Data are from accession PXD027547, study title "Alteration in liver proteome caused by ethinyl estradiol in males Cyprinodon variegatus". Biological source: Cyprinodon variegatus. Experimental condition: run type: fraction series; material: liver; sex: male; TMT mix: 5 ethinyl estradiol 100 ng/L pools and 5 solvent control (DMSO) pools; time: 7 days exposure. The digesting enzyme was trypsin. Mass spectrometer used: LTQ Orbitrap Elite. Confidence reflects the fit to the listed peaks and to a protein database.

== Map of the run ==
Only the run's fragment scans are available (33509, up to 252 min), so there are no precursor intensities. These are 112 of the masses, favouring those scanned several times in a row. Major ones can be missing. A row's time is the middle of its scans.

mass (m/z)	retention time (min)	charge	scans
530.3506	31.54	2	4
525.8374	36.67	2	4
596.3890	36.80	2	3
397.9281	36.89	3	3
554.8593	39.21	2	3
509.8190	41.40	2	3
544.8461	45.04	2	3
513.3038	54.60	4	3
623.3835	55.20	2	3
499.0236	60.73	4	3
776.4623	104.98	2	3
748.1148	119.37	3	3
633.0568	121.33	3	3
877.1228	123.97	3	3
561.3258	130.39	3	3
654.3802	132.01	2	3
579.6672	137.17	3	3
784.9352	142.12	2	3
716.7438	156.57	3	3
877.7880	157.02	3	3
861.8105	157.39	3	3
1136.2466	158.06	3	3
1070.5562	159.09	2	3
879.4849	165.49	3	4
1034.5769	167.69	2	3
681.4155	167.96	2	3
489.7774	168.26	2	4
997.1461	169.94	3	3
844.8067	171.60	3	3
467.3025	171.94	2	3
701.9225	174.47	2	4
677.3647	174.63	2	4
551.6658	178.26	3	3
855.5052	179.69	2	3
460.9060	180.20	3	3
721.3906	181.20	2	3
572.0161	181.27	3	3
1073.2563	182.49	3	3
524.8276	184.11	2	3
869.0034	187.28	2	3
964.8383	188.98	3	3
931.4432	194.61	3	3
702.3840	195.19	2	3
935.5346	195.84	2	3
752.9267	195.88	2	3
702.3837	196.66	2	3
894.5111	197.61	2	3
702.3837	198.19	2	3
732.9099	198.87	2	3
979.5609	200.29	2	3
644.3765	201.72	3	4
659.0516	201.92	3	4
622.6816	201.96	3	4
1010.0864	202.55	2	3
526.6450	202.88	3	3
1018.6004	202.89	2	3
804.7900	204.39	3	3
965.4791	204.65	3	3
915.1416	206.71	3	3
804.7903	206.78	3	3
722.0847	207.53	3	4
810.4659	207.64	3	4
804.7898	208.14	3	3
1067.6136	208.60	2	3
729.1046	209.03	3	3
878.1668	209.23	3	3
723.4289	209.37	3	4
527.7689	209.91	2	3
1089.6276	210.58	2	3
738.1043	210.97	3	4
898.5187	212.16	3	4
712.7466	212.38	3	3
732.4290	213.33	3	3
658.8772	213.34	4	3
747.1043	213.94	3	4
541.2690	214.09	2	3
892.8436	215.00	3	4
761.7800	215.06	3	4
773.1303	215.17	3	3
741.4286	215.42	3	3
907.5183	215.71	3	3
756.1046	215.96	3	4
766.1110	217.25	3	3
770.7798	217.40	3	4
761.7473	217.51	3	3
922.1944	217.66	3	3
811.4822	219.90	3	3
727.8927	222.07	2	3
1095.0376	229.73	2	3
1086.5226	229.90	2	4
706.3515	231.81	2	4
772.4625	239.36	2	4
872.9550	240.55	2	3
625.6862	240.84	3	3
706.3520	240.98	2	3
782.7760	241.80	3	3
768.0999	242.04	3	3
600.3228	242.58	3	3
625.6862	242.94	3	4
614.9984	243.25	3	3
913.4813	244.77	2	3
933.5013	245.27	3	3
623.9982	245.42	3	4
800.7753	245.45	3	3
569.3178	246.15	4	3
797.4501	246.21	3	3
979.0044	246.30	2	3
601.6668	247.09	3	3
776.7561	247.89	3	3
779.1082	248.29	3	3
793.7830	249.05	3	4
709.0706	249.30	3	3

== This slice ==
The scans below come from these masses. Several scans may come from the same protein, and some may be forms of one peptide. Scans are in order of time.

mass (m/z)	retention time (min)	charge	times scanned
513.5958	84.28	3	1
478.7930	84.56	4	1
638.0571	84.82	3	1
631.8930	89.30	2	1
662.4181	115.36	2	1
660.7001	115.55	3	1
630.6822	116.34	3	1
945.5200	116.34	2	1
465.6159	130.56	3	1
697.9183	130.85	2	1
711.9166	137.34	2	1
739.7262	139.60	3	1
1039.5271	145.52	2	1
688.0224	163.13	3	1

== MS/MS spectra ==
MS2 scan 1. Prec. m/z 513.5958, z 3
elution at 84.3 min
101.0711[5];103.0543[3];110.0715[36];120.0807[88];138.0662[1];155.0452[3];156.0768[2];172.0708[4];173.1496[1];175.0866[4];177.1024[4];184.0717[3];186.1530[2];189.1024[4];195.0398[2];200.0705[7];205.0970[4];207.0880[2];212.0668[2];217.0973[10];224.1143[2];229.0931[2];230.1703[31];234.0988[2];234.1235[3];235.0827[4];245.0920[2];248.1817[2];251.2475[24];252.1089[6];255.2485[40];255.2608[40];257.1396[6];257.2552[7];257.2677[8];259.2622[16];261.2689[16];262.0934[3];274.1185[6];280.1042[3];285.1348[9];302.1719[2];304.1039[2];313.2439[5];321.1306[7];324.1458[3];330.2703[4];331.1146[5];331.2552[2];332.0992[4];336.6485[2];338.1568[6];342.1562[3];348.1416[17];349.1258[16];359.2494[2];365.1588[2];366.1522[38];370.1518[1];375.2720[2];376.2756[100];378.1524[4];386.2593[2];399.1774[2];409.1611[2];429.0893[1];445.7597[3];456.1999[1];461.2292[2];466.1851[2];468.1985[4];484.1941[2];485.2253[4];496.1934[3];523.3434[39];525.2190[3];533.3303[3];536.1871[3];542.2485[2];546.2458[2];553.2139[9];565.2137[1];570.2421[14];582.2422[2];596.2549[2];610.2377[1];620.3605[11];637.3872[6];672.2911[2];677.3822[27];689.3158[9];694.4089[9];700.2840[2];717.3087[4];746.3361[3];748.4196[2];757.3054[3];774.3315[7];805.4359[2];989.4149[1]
Labelled peaks:
110.0715 → immonium H
120.0807 → immonium F
172.0708 → int(GN)
177.1024 → int(FG-CO)
205.0970 → int(FG)
212.0668 → b2-NH3
224.1143 → int(NH-CO)
229.0931 → b2
230.1703 → cleaved tag
252.1089 → int(NH)
257.1396 → int(HF-CO)
285.1348 → int(HF)
338.1568 → a3
342.1562 → int(HFG)
348.1416 → b3-H2O
349.1258 → b3-NH3
359.2494 → y1-NH3
366.1522 → b3
376.2756 → y1
399.1774 → int(NHF)
456.1999 → int(NHFG)
496.1934 → b4-NH3
523.3434 → y2
542.2485 → a5
553.2139 → b5-NH3
570.2421 → b5
620.3605 → y3-NH3
637.3872 → y3
677.3822 → y4-NH3
689.3158 → a6
694.4089 → y4
700.2840 → b6-NH3
717.3087 → b6
746.3361 → a7
748.4196 → y5-NH3
757.3054 → b7-NH3
774.3315 → b7
805.4359 → y6-NH3
Suggested sequence: NNHFGFGAGNFK[+229.1629] (prob. 0.99)

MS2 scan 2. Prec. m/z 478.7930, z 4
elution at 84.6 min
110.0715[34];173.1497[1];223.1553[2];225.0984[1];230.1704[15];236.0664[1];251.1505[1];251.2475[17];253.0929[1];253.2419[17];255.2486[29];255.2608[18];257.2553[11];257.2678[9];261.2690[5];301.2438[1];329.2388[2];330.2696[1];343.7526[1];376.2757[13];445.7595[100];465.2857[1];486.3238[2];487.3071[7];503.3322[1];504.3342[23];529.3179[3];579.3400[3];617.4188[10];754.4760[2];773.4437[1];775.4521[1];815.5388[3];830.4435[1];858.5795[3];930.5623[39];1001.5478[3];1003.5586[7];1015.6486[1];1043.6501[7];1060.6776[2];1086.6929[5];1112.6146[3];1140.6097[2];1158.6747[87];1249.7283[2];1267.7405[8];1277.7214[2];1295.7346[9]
Labelled peaks:
110.0715 → immonium H
223.1553 → int(HL-CO)
225.0984 → int(DH-CO)
230.1704 → cleaved tag
251.1505 → int(HL)
253.0929 → int(DH)
301.2438 → a1
329.2388 → b1
343.7526 → b2++
376.2757 → y1
486.3238 → y2-H2O
487.3071 → y2-NH3
504.3342 → y2
617.4188 → y3
754.4760 → y4
815.5388 → b3
930.5623 → b4
1015.6486 → a5
1043.6501 → b5
1158.6747 → b6
1267.7405 → a7
1277.7214 → b7-H2O
1295.7346 → b7
Suggested sequence: [+229.1629]-VK[+229.1629]EDLDHLQK[+229.1629] (prob. 0.99)

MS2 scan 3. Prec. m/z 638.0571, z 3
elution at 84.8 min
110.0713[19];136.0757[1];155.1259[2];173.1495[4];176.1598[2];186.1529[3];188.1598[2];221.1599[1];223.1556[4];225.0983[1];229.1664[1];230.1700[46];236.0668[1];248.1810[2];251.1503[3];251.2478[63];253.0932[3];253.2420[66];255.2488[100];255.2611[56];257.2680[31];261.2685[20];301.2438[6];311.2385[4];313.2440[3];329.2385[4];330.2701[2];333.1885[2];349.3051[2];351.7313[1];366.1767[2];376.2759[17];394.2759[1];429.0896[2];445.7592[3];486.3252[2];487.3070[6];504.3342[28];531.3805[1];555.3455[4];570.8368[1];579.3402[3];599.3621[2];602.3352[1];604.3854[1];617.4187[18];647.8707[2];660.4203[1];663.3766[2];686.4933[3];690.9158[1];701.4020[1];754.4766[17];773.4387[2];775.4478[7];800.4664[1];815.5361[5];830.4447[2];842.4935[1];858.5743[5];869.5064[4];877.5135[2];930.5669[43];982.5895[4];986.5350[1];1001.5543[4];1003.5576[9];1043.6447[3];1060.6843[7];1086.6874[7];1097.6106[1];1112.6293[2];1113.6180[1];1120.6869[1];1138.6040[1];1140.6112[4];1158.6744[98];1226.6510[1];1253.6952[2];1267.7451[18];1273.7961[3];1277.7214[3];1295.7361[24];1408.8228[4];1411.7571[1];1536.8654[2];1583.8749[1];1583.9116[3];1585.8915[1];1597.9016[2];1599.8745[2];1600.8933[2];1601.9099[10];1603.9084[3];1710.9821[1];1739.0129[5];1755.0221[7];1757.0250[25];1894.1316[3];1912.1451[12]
The same neutral mass as scan 2, at another charge and at about the same time. Shared peaks include scan 2's b4, b5, b6, b7, y1, y2, y3 and y4.
Labelled peaks:
110.0713 → immonium H
230.1700 → cleaved tag
301.2438 → a1
329.2385 → b1
366.1767 → int(LDH)
376.2759 → y1
486.3252 → y2-H2O
487.3070 → y2-NH3
504.3342 → y2
570.8368 → b6-H2O++
602.3352 → int(K[+229.1629]ED)
617.4187 → y3
686.4933 → b2
754.4766 → y4
815.5361 → b3
869.5064 → y5
930.5669 → b4
982.5895 → y6
1043.6447 → b5
1097.6106 → y7
1158.6744 → b6
1226.6510 → y8
1267.7451 → a7
1277.7214 → b7-H2O
1295.7361 → b7
1408.8228 → b8
1536.8654 → b9
1583.9116 → y9
1912.1451 → precursor
Suggested sequence: [+229.1629]-VK[+229.1629]EDLDHLQK[+229.1629] (prob. 0.99)

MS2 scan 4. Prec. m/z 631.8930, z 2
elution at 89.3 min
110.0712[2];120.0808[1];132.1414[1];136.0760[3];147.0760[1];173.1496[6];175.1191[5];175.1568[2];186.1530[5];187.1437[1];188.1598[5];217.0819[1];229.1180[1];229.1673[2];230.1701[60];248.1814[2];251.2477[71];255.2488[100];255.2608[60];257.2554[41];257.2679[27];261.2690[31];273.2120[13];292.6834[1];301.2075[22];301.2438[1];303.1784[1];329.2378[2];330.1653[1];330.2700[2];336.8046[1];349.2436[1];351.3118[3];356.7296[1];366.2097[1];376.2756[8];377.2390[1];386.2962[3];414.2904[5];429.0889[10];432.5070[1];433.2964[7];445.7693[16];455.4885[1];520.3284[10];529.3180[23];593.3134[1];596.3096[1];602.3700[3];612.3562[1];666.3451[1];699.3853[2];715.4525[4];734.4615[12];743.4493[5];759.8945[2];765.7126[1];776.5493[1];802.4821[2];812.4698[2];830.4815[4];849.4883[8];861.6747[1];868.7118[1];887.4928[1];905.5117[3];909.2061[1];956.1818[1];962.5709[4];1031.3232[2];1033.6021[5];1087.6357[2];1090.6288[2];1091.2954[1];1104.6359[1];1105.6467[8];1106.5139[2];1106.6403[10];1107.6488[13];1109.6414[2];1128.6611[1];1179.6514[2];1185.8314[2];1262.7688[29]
Labelled peaks:
230.1701 → cleaved tag
273.2120 → a1
301.2075 → b1
376.2756 → y1
386.2962 → a2
414.2904 → b2
433.2964 → y2
520.3284 → y3
529.3180 → b3
612.3562 → b4-H2O
715.4525 → a5
734.4615 → y5
743.4493 → b5
802.4821 → a6
812.4698 → b6-H2O
830.4815 → b6
849.4883 → y6
962.5709 → y7
1262.7688 → precursor
Suggested sequence: [+229.1629]-AIDTLSGK[+229.1629] (prob. 0.99)

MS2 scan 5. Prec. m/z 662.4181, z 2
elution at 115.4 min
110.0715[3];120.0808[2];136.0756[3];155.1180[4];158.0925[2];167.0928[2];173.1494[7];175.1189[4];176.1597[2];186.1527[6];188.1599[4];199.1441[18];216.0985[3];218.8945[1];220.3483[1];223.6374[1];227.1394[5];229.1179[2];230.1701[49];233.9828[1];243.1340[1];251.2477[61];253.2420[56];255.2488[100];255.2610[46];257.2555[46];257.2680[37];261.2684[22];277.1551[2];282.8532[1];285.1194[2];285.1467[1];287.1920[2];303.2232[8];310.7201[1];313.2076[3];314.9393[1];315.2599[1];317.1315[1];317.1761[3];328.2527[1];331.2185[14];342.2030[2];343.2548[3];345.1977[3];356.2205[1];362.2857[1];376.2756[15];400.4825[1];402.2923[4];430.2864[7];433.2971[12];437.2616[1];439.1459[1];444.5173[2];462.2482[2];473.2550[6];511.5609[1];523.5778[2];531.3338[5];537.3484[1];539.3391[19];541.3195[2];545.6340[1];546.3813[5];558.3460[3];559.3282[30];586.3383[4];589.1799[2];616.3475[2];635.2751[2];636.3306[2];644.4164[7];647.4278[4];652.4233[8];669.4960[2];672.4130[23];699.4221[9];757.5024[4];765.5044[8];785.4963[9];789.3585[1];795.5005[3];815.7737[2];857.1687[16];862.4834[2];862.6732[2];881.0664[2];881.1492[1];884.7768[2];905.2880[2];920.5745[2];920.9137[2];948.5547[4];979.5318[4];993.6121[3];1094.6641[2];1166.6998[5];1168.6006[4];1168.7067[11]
Labelled peaks:
136.0756 → immonium Y
230.1701 → cleaved tag
303.2232 → a1
331.2185 → b1
376.2756 → y1
531.3338 → a3
539.3391 → y2
541.3195 → b3-H2O
559.3282 → b3
644.4164 → a4
652.4233 → y3
672.4130 → b4
757.5024 → a5
765.5044 → y4
785.4963 → b5
948.5547 → b6
993.6121 → y6
Suggested sequence: [+229.1629]-TEVILYK[+229.1629] (prob. 0.30)

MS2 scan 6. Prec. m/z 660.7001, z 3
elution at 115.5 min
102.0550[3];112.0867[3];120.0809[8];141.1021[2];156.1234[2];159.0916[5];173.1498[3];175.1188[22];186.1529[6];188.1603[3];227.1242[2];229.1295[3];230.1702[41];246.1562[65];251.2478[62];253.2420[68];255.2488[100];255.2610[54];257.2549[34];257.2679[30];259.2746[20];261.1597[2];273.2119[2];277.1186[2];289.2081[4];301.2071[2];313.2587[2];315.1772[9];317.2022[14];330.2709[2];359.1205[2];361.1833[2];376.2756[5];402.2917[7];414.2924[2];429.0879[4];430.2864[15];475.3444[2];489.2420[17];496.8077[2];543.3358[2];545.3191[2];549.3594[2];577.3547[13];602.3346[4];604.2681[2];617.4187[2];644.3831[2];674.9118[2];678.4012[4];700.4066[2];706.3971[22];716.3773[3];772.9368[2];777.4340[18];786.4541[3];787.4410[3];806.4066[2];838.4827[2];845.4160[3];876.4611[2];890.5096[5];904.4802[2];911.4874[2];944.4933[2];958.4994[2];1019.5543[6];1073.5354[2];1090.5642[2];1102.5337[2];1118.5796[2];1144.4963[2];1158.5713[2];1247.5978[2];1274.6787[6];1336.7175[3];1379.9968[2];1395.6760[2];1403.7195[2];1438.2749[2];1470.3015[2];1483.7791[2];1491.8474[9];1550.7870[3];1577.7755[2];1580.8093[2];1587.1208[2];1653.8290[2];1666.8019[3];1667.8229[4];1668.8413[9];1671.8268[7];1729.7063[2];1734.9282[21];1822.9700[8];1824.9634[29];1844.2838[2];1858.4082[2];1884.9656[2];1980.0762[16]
Labelled peaks:
102.0550 → immonium E
112.0867 → immonium R-NH3
120.0809 → immonium F
175.1188 → y1
229.1295 → y2-NH3
230.1702 → cleaved tag
246.1562 → y2
289.2081 → a1
317.2022 → b1
359.1205 → int(DQD)
361.1833 → y3
402.2917 → a2
430.2864 → b2
489.2420 → y4
549.3594 → a3
577.3547 → b3
602.3346 → y8++
604.2681 → y5
678.4012 → a4
706.3971 → b4
716.3773 → int(K[+229.1629]DQD)
777.4340 → b5
890.5096 → b6
944.4933 → y6-NH3
1019.5543 → b7
1073.5354 → y7-NH3
1090.5642 → y7
1274.6787 → y9
1403.7195 → y10
1491.8474 → b9
1550.7870 → y11
1734.9282 → b11
1980.0762 → precursor
Suggested sequence: [+229.1629]-SLFEAIEK[+229.1629]DQDAR (prob. 0.99)

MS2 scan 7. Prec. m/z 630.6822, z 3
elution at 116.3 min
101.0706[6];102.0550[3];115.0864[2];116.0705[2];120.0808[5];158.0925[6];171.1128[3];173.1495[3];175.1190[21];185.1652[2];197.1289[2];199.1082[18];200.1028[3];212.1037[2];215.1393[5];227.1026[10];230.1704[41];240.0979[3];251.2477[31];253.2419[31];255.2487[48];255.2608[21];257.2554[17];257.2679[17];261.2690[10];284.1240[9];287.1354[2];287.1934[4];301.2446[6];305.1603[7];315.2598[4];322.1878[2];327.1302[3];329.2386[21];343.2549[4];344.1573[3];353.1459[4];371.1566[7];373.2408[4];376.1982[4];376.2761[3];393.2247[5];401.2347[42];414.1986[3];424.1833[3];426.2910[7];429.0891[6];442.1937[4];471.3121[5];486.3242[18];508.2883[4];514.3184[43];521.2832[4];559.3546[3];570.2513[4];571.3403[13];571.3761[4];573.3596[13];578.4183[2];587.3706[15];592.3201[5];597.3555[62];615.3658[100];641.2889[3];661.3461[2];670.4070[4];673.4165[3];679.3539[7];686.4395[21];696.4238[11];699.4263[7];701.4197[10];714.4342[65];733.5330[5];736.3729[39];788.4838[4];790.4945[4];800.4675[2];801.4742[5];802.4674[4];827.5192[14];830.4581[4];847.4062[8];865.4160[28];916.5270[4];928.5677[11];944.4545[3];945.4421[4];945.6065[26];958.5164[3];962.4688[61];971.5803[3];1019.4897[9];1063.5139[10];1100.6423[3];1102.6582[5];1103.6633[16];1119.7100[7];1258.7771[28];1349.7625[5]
Labelled peaks:
101.0706 → immonium Q
102.0550 → immonium E
120.0808 → immonium F
158.0925 → y1-NH3
171.1128 → int(TP-CO)
175.1190 → y1
197.1289 → int(LT-H2O)
199.1082 → int(TP)
200.1028 → int(AQ)
215.1393 → int(LT)
227.1026 → int(PE)
230.1704 → cleaved tag
284.1240 → int(PEG)
287.1354 → int(SAQ)
287.1934 → b1
305.1603 → y2-NH3
322.1878 → y2
344.1573 → int(GSAQ)
371.1566 → int(PEGS)
373.2408 → a2
376.1982 → y3-NH3
393.2247 → y3
401.2347 → b2
442.1937 → int(PEGSA)
486.3242 → a3
514.3184 → b3
521.2832 → y4
570.2513 → int(PEGSAQ)
587.3706 → a4
592.3201 → y5
597.3555 → b4-H2O
615.3658 → b4
661.3461 → y6-H2O
679.3539 → y6
686.4395 → a5
696.4238 → b5-H2O
714.4342 → b5
736.3729 → y7
827.5192 → b6
847.4062 → y8-H2O
865.4160 → y8
928.5677 → b7
944.4545 → y9-H2O
945.4421 → y9-NH3
962.4688 → y9
1063.5139 → y10
Suggested sequence: [+229.1629]-GNLTVITPEGSAQAFR (prob. 0.99)

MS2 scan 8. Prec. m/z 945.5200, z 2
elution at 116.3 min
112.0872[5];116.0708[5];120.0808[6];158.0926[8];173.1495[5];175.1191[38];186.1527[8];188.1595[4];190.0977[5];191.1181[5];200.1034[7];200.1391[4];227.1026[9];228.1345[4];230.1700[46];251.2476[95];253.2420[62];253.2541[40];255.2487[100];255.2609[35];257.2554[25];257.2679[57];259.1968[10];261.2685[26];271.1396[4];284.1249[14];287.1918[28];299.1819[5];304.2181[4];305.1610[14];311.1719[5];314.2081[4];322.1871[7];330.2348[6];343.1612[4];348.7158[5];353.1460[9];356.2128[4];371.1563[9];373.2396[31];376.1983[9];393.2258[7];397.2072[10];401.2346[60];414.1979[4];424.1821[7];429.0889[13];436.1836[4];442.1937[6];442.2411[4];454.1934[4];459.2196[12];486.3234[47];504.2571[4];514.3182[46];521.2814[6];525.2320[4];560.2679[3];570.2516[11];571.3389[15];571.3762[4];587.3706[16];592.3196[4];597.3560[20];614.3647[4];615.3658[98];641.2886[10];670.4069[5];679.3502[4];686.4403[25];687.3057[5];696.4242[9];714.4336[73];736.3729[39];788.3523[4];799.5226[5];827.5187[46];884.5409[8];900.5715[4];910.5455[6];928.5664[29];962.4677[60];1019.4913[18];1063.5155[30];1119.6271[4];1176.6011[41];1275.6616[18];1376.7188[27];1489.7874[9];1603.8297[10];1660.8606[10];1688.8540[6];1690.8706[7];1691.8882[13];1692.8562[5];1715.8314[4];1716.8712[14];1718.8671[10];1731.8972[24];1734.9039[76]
Same neutral mass as scan 7, in a different charge state and at about the same time. The peaks in common include that scan's y2, y3, y4, y5, y6, y7, y9 and y10.
Labelled peaks:
112.0872 → immonium R-NH3
120.0808 → immonium F
158.0926 → y1-NH3
175.1191 → y1
200.1034 → int(AQ)
200.1391 → int(NL-CO)
227.1026 → int(PE)
228.1345 → int(NL)
230.1700 → cleaved tag
259.1968 → a1
271.1396 → int(AQA)
284.1249 → int(PEG)
287.1918 → b1
305.1610 → y2-NH3
314.2081 → int(LTV)
322.1871 → y2
371.1563 → int(PEGS)
373.2396 → a2
376.1983 → y3-NH3
393.2258 → y3
401.2346 → b2
442.1937 → int(PEGSA)
486.3234 → a3
504.2571 → y4-NH3
514.3182 → b3
521.2814 → y4
570.2516 → int(PEGSAQ)
587.3706 → a4
592.3196 → y5
597.3560 → b4-H2O
615.3658 → b4
679.3502 → y6
686.4403 → a5
696.4242 → b5-H2O
714.4336 → b5
736.3729 → y7
799.5226 → a6
827.5187 → b6
900.5715 → a7
928.5664 → b7
962.4677 → y9
1063.5155 → y10
1176.6011 → y11
1275.6616 → y12
1376.7188 → y13
1489.7874 → y14
1603.8297 → y15
Suggested sequence: [+229.1629]-GNLTVITPEGSAQAFR (prob. 0.99)

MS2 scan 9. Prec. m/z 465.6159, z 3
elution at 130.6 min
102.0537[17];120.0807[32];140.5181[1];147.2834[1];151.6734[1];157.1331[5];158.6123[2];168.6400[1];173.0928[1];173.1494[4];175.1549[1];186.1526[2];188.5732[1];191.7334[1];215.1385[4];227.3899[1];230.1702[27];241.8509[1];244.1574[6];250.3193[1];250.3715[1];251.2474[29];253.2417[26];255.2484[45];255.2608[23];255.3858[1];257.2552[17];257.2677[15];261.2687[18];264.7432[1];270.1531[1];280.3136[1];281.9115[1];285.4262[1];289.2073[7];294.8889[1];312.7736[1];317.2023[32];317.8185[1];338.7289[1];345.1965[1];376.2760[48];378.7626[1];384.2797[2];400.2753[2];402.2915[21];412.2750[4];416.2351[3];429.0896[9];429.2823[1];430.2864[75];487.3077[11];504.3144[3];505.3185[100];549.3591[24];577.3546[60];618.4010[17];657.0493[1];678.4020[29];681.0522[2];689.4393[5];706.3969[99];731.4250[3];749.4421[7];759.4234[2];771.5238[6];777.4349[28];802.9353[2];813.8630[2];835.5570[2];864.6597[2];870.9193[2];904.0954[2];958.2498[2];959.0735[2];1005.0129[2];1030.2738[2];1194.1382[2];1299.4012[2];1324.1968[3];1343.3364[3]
Relative to scan 6, the neutral mass is about 585.25 Da lighter. The peaks in common include scan 6's b1, b2, b3, b4 and b5. Shifted by that mass: scan 6's y7 to 505.3185 (y2 here), y9 to 689.4393 (y4 here).
Labelled peaks:
102.0537 → immonium E
120.0807 → immonium F
230.1702 → cleaved tag
244.1574 → y2-H2O++
289.2073 → a1
317.2023 → b1
376.2760 → y1
402.2915 → a2
412.2750 → b2-H2O
430.2864 → b2
487.3077 → y2-H2O
505.3185 → y2
549.3591 → a3
577.3546 → b3
618.4010 → y3
678.4020 → a4
689.4393 → y4
706.3969 → b4
749.4421 → a5
759.4234 → b5-H2O
777.4349 → b5
Suggested sequence: [+229.1629]-SLFEAIEK[+229.1629] (prob. 0.99)

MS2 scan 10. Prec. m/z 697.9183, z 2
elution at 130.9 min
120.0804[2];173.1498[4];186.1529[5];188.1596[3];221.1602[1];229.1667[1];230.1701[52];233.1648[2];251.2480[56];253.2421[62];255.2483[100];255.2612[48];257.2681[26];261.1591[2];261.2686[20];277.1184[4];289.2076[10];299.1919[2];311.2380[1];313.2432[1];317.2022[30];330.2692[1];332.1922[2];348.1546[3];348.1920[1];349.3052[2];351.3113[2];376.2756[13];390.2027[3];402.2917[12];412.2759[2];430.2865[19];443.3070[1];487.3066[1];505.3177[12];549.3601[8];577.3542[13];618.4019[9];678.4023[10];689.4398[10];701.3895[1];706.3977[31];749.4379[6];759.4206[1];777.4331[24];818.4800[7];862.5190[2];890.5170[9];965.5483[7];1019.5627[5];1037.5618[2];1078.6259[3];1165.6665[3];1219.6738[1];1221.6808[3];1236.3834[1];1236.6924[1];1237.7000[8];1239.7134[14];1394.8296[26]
Same neutral mass as scan 9, at another charge and at about the same time. Shared peaks include that scan's b2, b3, b4, b5, y1, y2, y3 and y4.
Labelled peaks:
120.0804 → immonium F
230.1701 → cleaved tag
289.2076 → a1
317.2022 → b1
348.1546 → int(FEA)
376.2756 → y1
390.2027 → int(LFE)
402.2917 → a2
412.2759 → b2-H2O
430.2865 → b2
487.3066 → y2-H2O
505.3177 → y2
549.3601 → a3
577.3542 → b3
618.4019 → y3
678.4023 → a4
689.4398 → y4
706.3977 → b4
749.4379 → a5
759.4206 → b5-H2O
777.4331 → b5
818.4800 → y5
862.5190 → a6
890.5170 → b6
965.5483 → y6
1019.5627 → b7
1078.6259 → y7
1394.8296 → precursor
Suggested sequence: [+229.1629]-SLFEAIEK[+229.1629] (prob. 0.99)

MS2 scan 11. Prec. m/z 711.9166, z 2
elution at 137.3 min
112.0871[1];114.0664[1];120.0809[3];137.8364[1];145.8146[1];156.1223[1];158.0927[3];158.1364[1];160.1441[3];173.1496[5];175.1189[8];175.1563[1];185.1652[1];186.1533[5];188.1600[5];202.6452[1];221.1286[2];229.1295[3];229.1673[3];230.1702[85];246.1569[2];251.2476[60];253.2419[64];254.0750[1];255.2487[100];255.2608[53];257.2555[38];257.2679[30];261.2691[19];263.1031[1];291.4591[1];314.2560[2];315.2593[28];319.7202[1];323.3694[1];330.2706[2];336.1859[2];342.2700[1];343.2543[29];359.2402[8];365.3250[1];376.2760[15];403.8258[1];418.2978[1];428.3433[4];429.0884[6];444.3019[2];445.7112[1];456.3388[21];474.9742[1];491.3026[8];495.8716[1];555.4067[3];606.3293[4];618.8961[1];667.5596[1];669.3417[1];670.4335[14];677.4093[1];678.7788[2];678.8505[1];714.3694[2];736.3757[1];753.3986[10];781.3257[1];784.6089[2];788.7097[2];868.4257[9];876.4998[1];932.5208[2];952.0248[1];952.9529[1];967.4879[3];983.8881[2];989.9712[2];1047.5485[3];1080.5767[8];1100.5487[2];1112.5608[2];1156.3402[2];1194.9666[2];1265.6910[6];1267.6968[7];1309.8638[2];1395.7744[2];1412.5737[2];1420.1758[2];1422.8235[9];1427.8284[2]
Labelled peaks:
120.0809 → immonium F
230.1702 → cleaved tag
315.2593 → a1
343.2543 → b1
376.2760 → y1
428.3433 → a2
456.3388 → b2
491.3026 → y2
555.4067 → b3
606.3293 → y3
670.4335 → b4
736.3757 → y4-NH3
753.3986 → y4
868.4257 → y5
932.5208 → b6
967.4879 → y6
1047.5485 → b7
1080.5767 → y7
1422.8235 → precursor
Suggested sequence: [+229.1629]-ILVDFDDK[+229.1629] (prob. 0.99)

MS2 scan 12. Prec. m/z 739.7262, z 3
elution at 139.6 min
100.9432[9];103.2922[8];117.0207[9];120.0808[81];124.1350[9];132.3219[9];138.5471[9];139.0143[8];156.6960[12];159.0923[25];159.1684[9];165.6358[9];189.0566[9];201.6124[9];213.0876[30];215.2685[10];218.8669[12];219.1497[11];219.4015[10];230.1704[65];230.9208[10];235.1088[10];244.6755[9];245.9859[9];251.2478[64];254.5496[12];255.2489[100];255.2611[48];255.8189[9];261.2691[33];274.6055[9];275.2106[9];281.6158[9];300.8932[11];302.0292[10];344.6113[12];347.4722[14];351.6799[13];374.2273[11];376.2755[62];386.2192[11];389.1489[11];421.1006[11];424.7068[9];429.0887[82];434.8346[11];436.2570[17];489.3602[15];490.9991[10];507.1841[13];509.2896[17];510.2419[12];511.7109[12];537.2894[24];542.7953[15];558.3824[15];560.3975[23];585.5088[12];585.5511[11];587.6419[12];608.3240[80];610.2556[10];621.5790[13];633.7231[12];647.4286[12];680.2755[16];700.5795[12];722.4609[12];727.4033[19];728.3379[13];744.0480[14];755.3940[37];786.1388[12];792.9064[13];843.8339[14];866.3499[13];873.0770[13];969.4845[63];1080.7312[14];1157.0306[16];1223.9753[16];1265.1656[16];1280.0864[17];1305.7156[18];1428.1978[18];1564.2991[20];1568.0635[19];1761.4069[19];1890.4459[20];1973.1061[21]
Labelled peaks:
120.0808 → immonium F
230.1704 → cleaved tag
374.2273 → b2
376.2755 → y1
489.3602 → y2
509.2896 → a3
537.2894 → b3
542.7953 → y8-NH3++
560.3975 → y3
608.3240 → b4
647.4286 → y4
727.4033 → a5
755.3940 → b5
969.4845 → b7
Suggested sequence: [+229.1629]-SGYAFVDFPDQNSAIK[+229.1629] (prob. 0.99)

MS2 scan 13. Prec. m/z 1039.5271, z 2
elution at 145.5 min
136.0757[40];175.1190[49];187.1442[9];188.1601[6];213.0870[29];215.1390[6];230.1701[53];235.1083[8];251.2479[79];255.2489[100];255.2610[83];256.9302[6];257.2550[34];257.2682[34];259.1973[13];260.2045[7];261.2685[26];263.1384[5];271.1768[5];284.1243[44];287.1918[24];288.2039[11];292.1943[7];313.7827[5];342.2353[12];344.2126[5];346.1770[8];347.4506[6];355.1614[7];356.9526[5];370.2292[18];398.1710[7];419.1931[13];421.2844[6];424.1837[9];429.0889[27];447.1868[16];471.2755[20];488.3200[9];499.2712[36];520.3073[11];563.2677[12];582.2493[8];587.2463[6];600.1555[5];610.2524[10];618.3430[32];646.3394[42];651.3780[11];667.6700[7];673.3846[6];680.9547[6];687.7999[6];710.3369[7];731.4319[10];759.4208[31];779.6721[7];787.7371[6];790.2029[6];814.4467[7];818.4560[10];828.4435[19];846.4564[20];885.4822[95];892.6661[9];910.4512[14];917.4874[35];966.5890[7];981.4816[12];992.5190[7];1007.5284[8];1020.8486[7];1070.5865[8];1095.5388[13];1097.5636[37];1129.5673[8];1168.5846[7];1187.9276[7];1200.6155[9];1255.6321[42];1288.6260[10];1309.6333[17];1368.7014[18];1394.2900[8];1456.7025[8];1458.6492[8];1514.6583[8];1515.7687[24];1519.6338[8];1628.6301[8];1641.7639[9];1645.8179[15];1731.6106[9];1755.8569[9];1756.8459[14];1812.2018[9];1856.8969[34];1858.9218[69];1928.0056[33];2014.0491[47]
Labelled peaks:
136.0757 → immonium Y
175.1190 → y1
230.1701 → cleaved tag
259.1973 → a1
271.1768 → y2-NH3
284.1243 → int(APD)
287.1918 → b1
288.2039 → y2
355.1614 → int(APDA)
370.2292 → b2-CH4SO
398.1710 → int(AYY)
447.1868 → int(PDAY)
488.3200 → y4
499.2712 → b3-CH4SO
563.2677 → b3
610.2524 → int(PDAYY)
646.3394 → b4-CH4SO
651.3780 → y5
710.3369 → b4
759.4208 → b5-CH4SO
814.4467 → y6
846.4564 → b6-CH4SO
885.4822 → y7
910.4512 → b6
917.4874 → b7-CH4SO
981.4816 → b7
1007.5284 → precursor-CH4SO++
1097.5636 → y9
1129.5673 → b9-CH4SO
1168.5846 → y10
1200.6155 → b10-CH4SO
1255.6321 → y11
1368.7014 → y12
1515.7687 → y13
Suggested sequence: [+229.1629]-GM[+15.9949]EFLSAPDAYYVTLR (prob. 0.99)

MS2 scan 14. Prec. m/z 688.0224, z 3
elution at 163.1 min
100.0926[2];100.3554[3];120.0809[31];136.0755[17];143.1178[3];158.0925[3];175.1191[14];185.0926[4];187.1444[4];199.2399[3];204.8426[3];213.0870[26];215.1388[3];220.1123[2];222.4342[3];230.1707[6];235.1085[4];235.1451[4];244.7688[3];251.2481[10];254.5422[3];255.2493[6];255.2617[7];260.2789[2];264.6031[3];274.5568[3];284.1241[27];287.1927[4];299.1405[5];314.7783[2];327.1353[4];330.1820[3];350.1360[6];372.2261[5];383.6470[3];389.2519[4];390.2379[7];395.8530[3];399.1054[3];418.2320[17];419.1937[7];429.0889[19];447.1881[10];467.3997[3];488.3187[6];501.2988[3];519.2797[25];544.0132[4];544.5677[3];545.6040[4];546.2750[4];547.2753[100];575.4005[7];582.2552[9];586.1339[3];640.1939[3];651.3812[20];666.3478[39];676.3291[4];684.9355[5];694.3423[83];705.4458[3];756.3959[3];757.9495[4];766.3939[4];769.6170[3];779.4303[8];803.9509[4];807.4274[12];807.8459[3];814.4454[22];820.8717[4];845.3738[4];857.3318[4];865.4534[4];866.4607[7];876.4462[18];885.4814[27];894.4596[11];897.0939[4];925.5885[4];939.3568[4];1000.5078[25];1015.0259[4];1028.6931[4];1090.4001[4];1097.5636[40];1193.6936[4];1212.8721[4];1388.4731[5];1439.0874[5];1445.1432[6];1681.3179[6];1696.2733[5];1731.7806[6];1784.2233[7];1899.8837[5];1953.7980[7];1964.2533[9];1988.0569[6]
Compared with scan 13, this peptide measures about 15.99 Da lighter. Recurring here: scan 13's b1, y1, y4, y5, y6, y7 and y9. Shifted by that mass: scan 13's b3 to 547.2753, b4 to 694.3423, b6 to 894.4596.
Labelled peaks:
120.0809 → immonium F
136.0755 → immonium Y
158.0925 → y1-NH3
175.1191 → y1
185.0926 → int(PD-CO)
187.1444 → int(TL-CO)
213.0870 → int(PD)
215.1388 → int(TL)
230.1707 → cleaved tag
235.1085 → int(AY)
284.1241 → int(APD)
287.1927 → b1
299.1405 → int(YY-CO)
327.1353 → int(YY)
350.1360 → int(DAY)
372.2261 → y3-NH3
389.2519 → y3
390.2379 → a2
418.2320 → b2
447.1881 → int(PDAY)
488.3187 → y4
519.2797 → a3
547.2753 → b3
651.3812 → y5
666.3478 → a4
676.3291 → b4-H2O
694.3423 → b4
779.4303 → a5
807.4274 → b5
814.4454 → y6
866.4607 → a6
876.4462 → b6-H2O
885.4814 → y7
894.4596 → b6
1000.5078 → y8
1097.5636 → y9
Suggested sequence: [+229.1629]-GMEFLSAPDAYYVTLR (prob. 0.99)

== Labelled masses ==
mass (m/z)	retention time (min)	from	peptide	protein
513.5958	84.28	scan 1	NNHFGFGAGNFK[+229.1629]	4-hydroxyphenylpyruvate dioxygenase (A0A3Q2E635)
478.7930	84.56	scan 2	[+229.1629]-VK[+229.1629]EDLDHLQK[+229.1629]	4-hydroxyphenylpyruvate dioxygenase (A0A3Q2E635)
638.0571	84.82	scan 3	[+229.1629]-VK[+229.1629]EDLDHLQK[+229.1629]	4-hydroxyphenylpyruvate dioxygenase (A0A3Q2E635)
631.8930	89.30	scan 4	[+229.1629]-AIDTLSGK[+229.1629]	Insulin-like growth factor 2 mRNA binding protein 2a (A0A3Q2DR12)
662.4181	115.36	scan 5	[+229.1629]-TEVILYK[+229.1629] (only a guess)	-
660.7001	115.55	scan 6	[+229.1629]-SLFEAIEK[+229.1629]DQDAR	4-hydroxyphenylpyruvate dioxygenase (A0A3Q2E635)
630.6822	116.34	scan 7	[+229.1629]-GNLTVITPEGSAQAFR	4-hydroxyphenylpyruvate dioxygenase (A0A3Q2E635)
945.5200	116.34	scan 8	[+229.1629]-GNLTVITPEGSAQAFR	4-hydroxyphenylpyruvate dioxygenase (A0A3Q2E635)
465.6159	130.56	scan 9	[+229.1629]-SLFEAIEK[+229.1629]	4-hydroxyphenylpyruvate dioxygenase (A0A3Q2E635)
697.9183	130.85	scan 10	[+229.1629]-SLFEAIEK[+229.1629]	4-hydroxyphenylpyruvate dioxygenase (A0A3Q2E635)
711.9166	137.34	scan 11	[+229.1629]-ILVDFDDK[+229.1629]	4-hydroxyphenylpyruvate dioxygenase (A0A3Q2E635)
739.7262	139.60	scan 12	[+229.1629]-SGYAFVDFPDQNSAIK[+229.1629]	Insulin-like growth factor 2 mRNA binding protein 2a (A0A3Q2DR12)
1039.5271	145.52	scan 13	[+229.1629]-GM[+15.9949]EFLSAPDAYYVTLR	4-hydroxyphenylpyruvate dioxygenase (A0A3Q2E635)
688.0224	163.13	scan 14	[+229.1629]-GMEFLSAPDAYYVTLR	4-hydroxyphenylpyruvate dioxygenase (A0A3Q2E635)

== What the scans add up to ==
- Scans 1, 2, 3, 6, 7, 8, 9, 10, 11, 13 and 14: 7 peptides of 4-hydroxyphenylpyruvate dioxygenase (A0A3Q2E635). These scans cover residues 286-301, 311-320, 323-330 and 355-395 of its 395 residues.
- Scans 4 and 12: 2 peptides of Insulin-like growth factor 2 mRNA binding protein 2a (A0A3Q2DR12). These scans cover residues 37-60 of its 611 residues.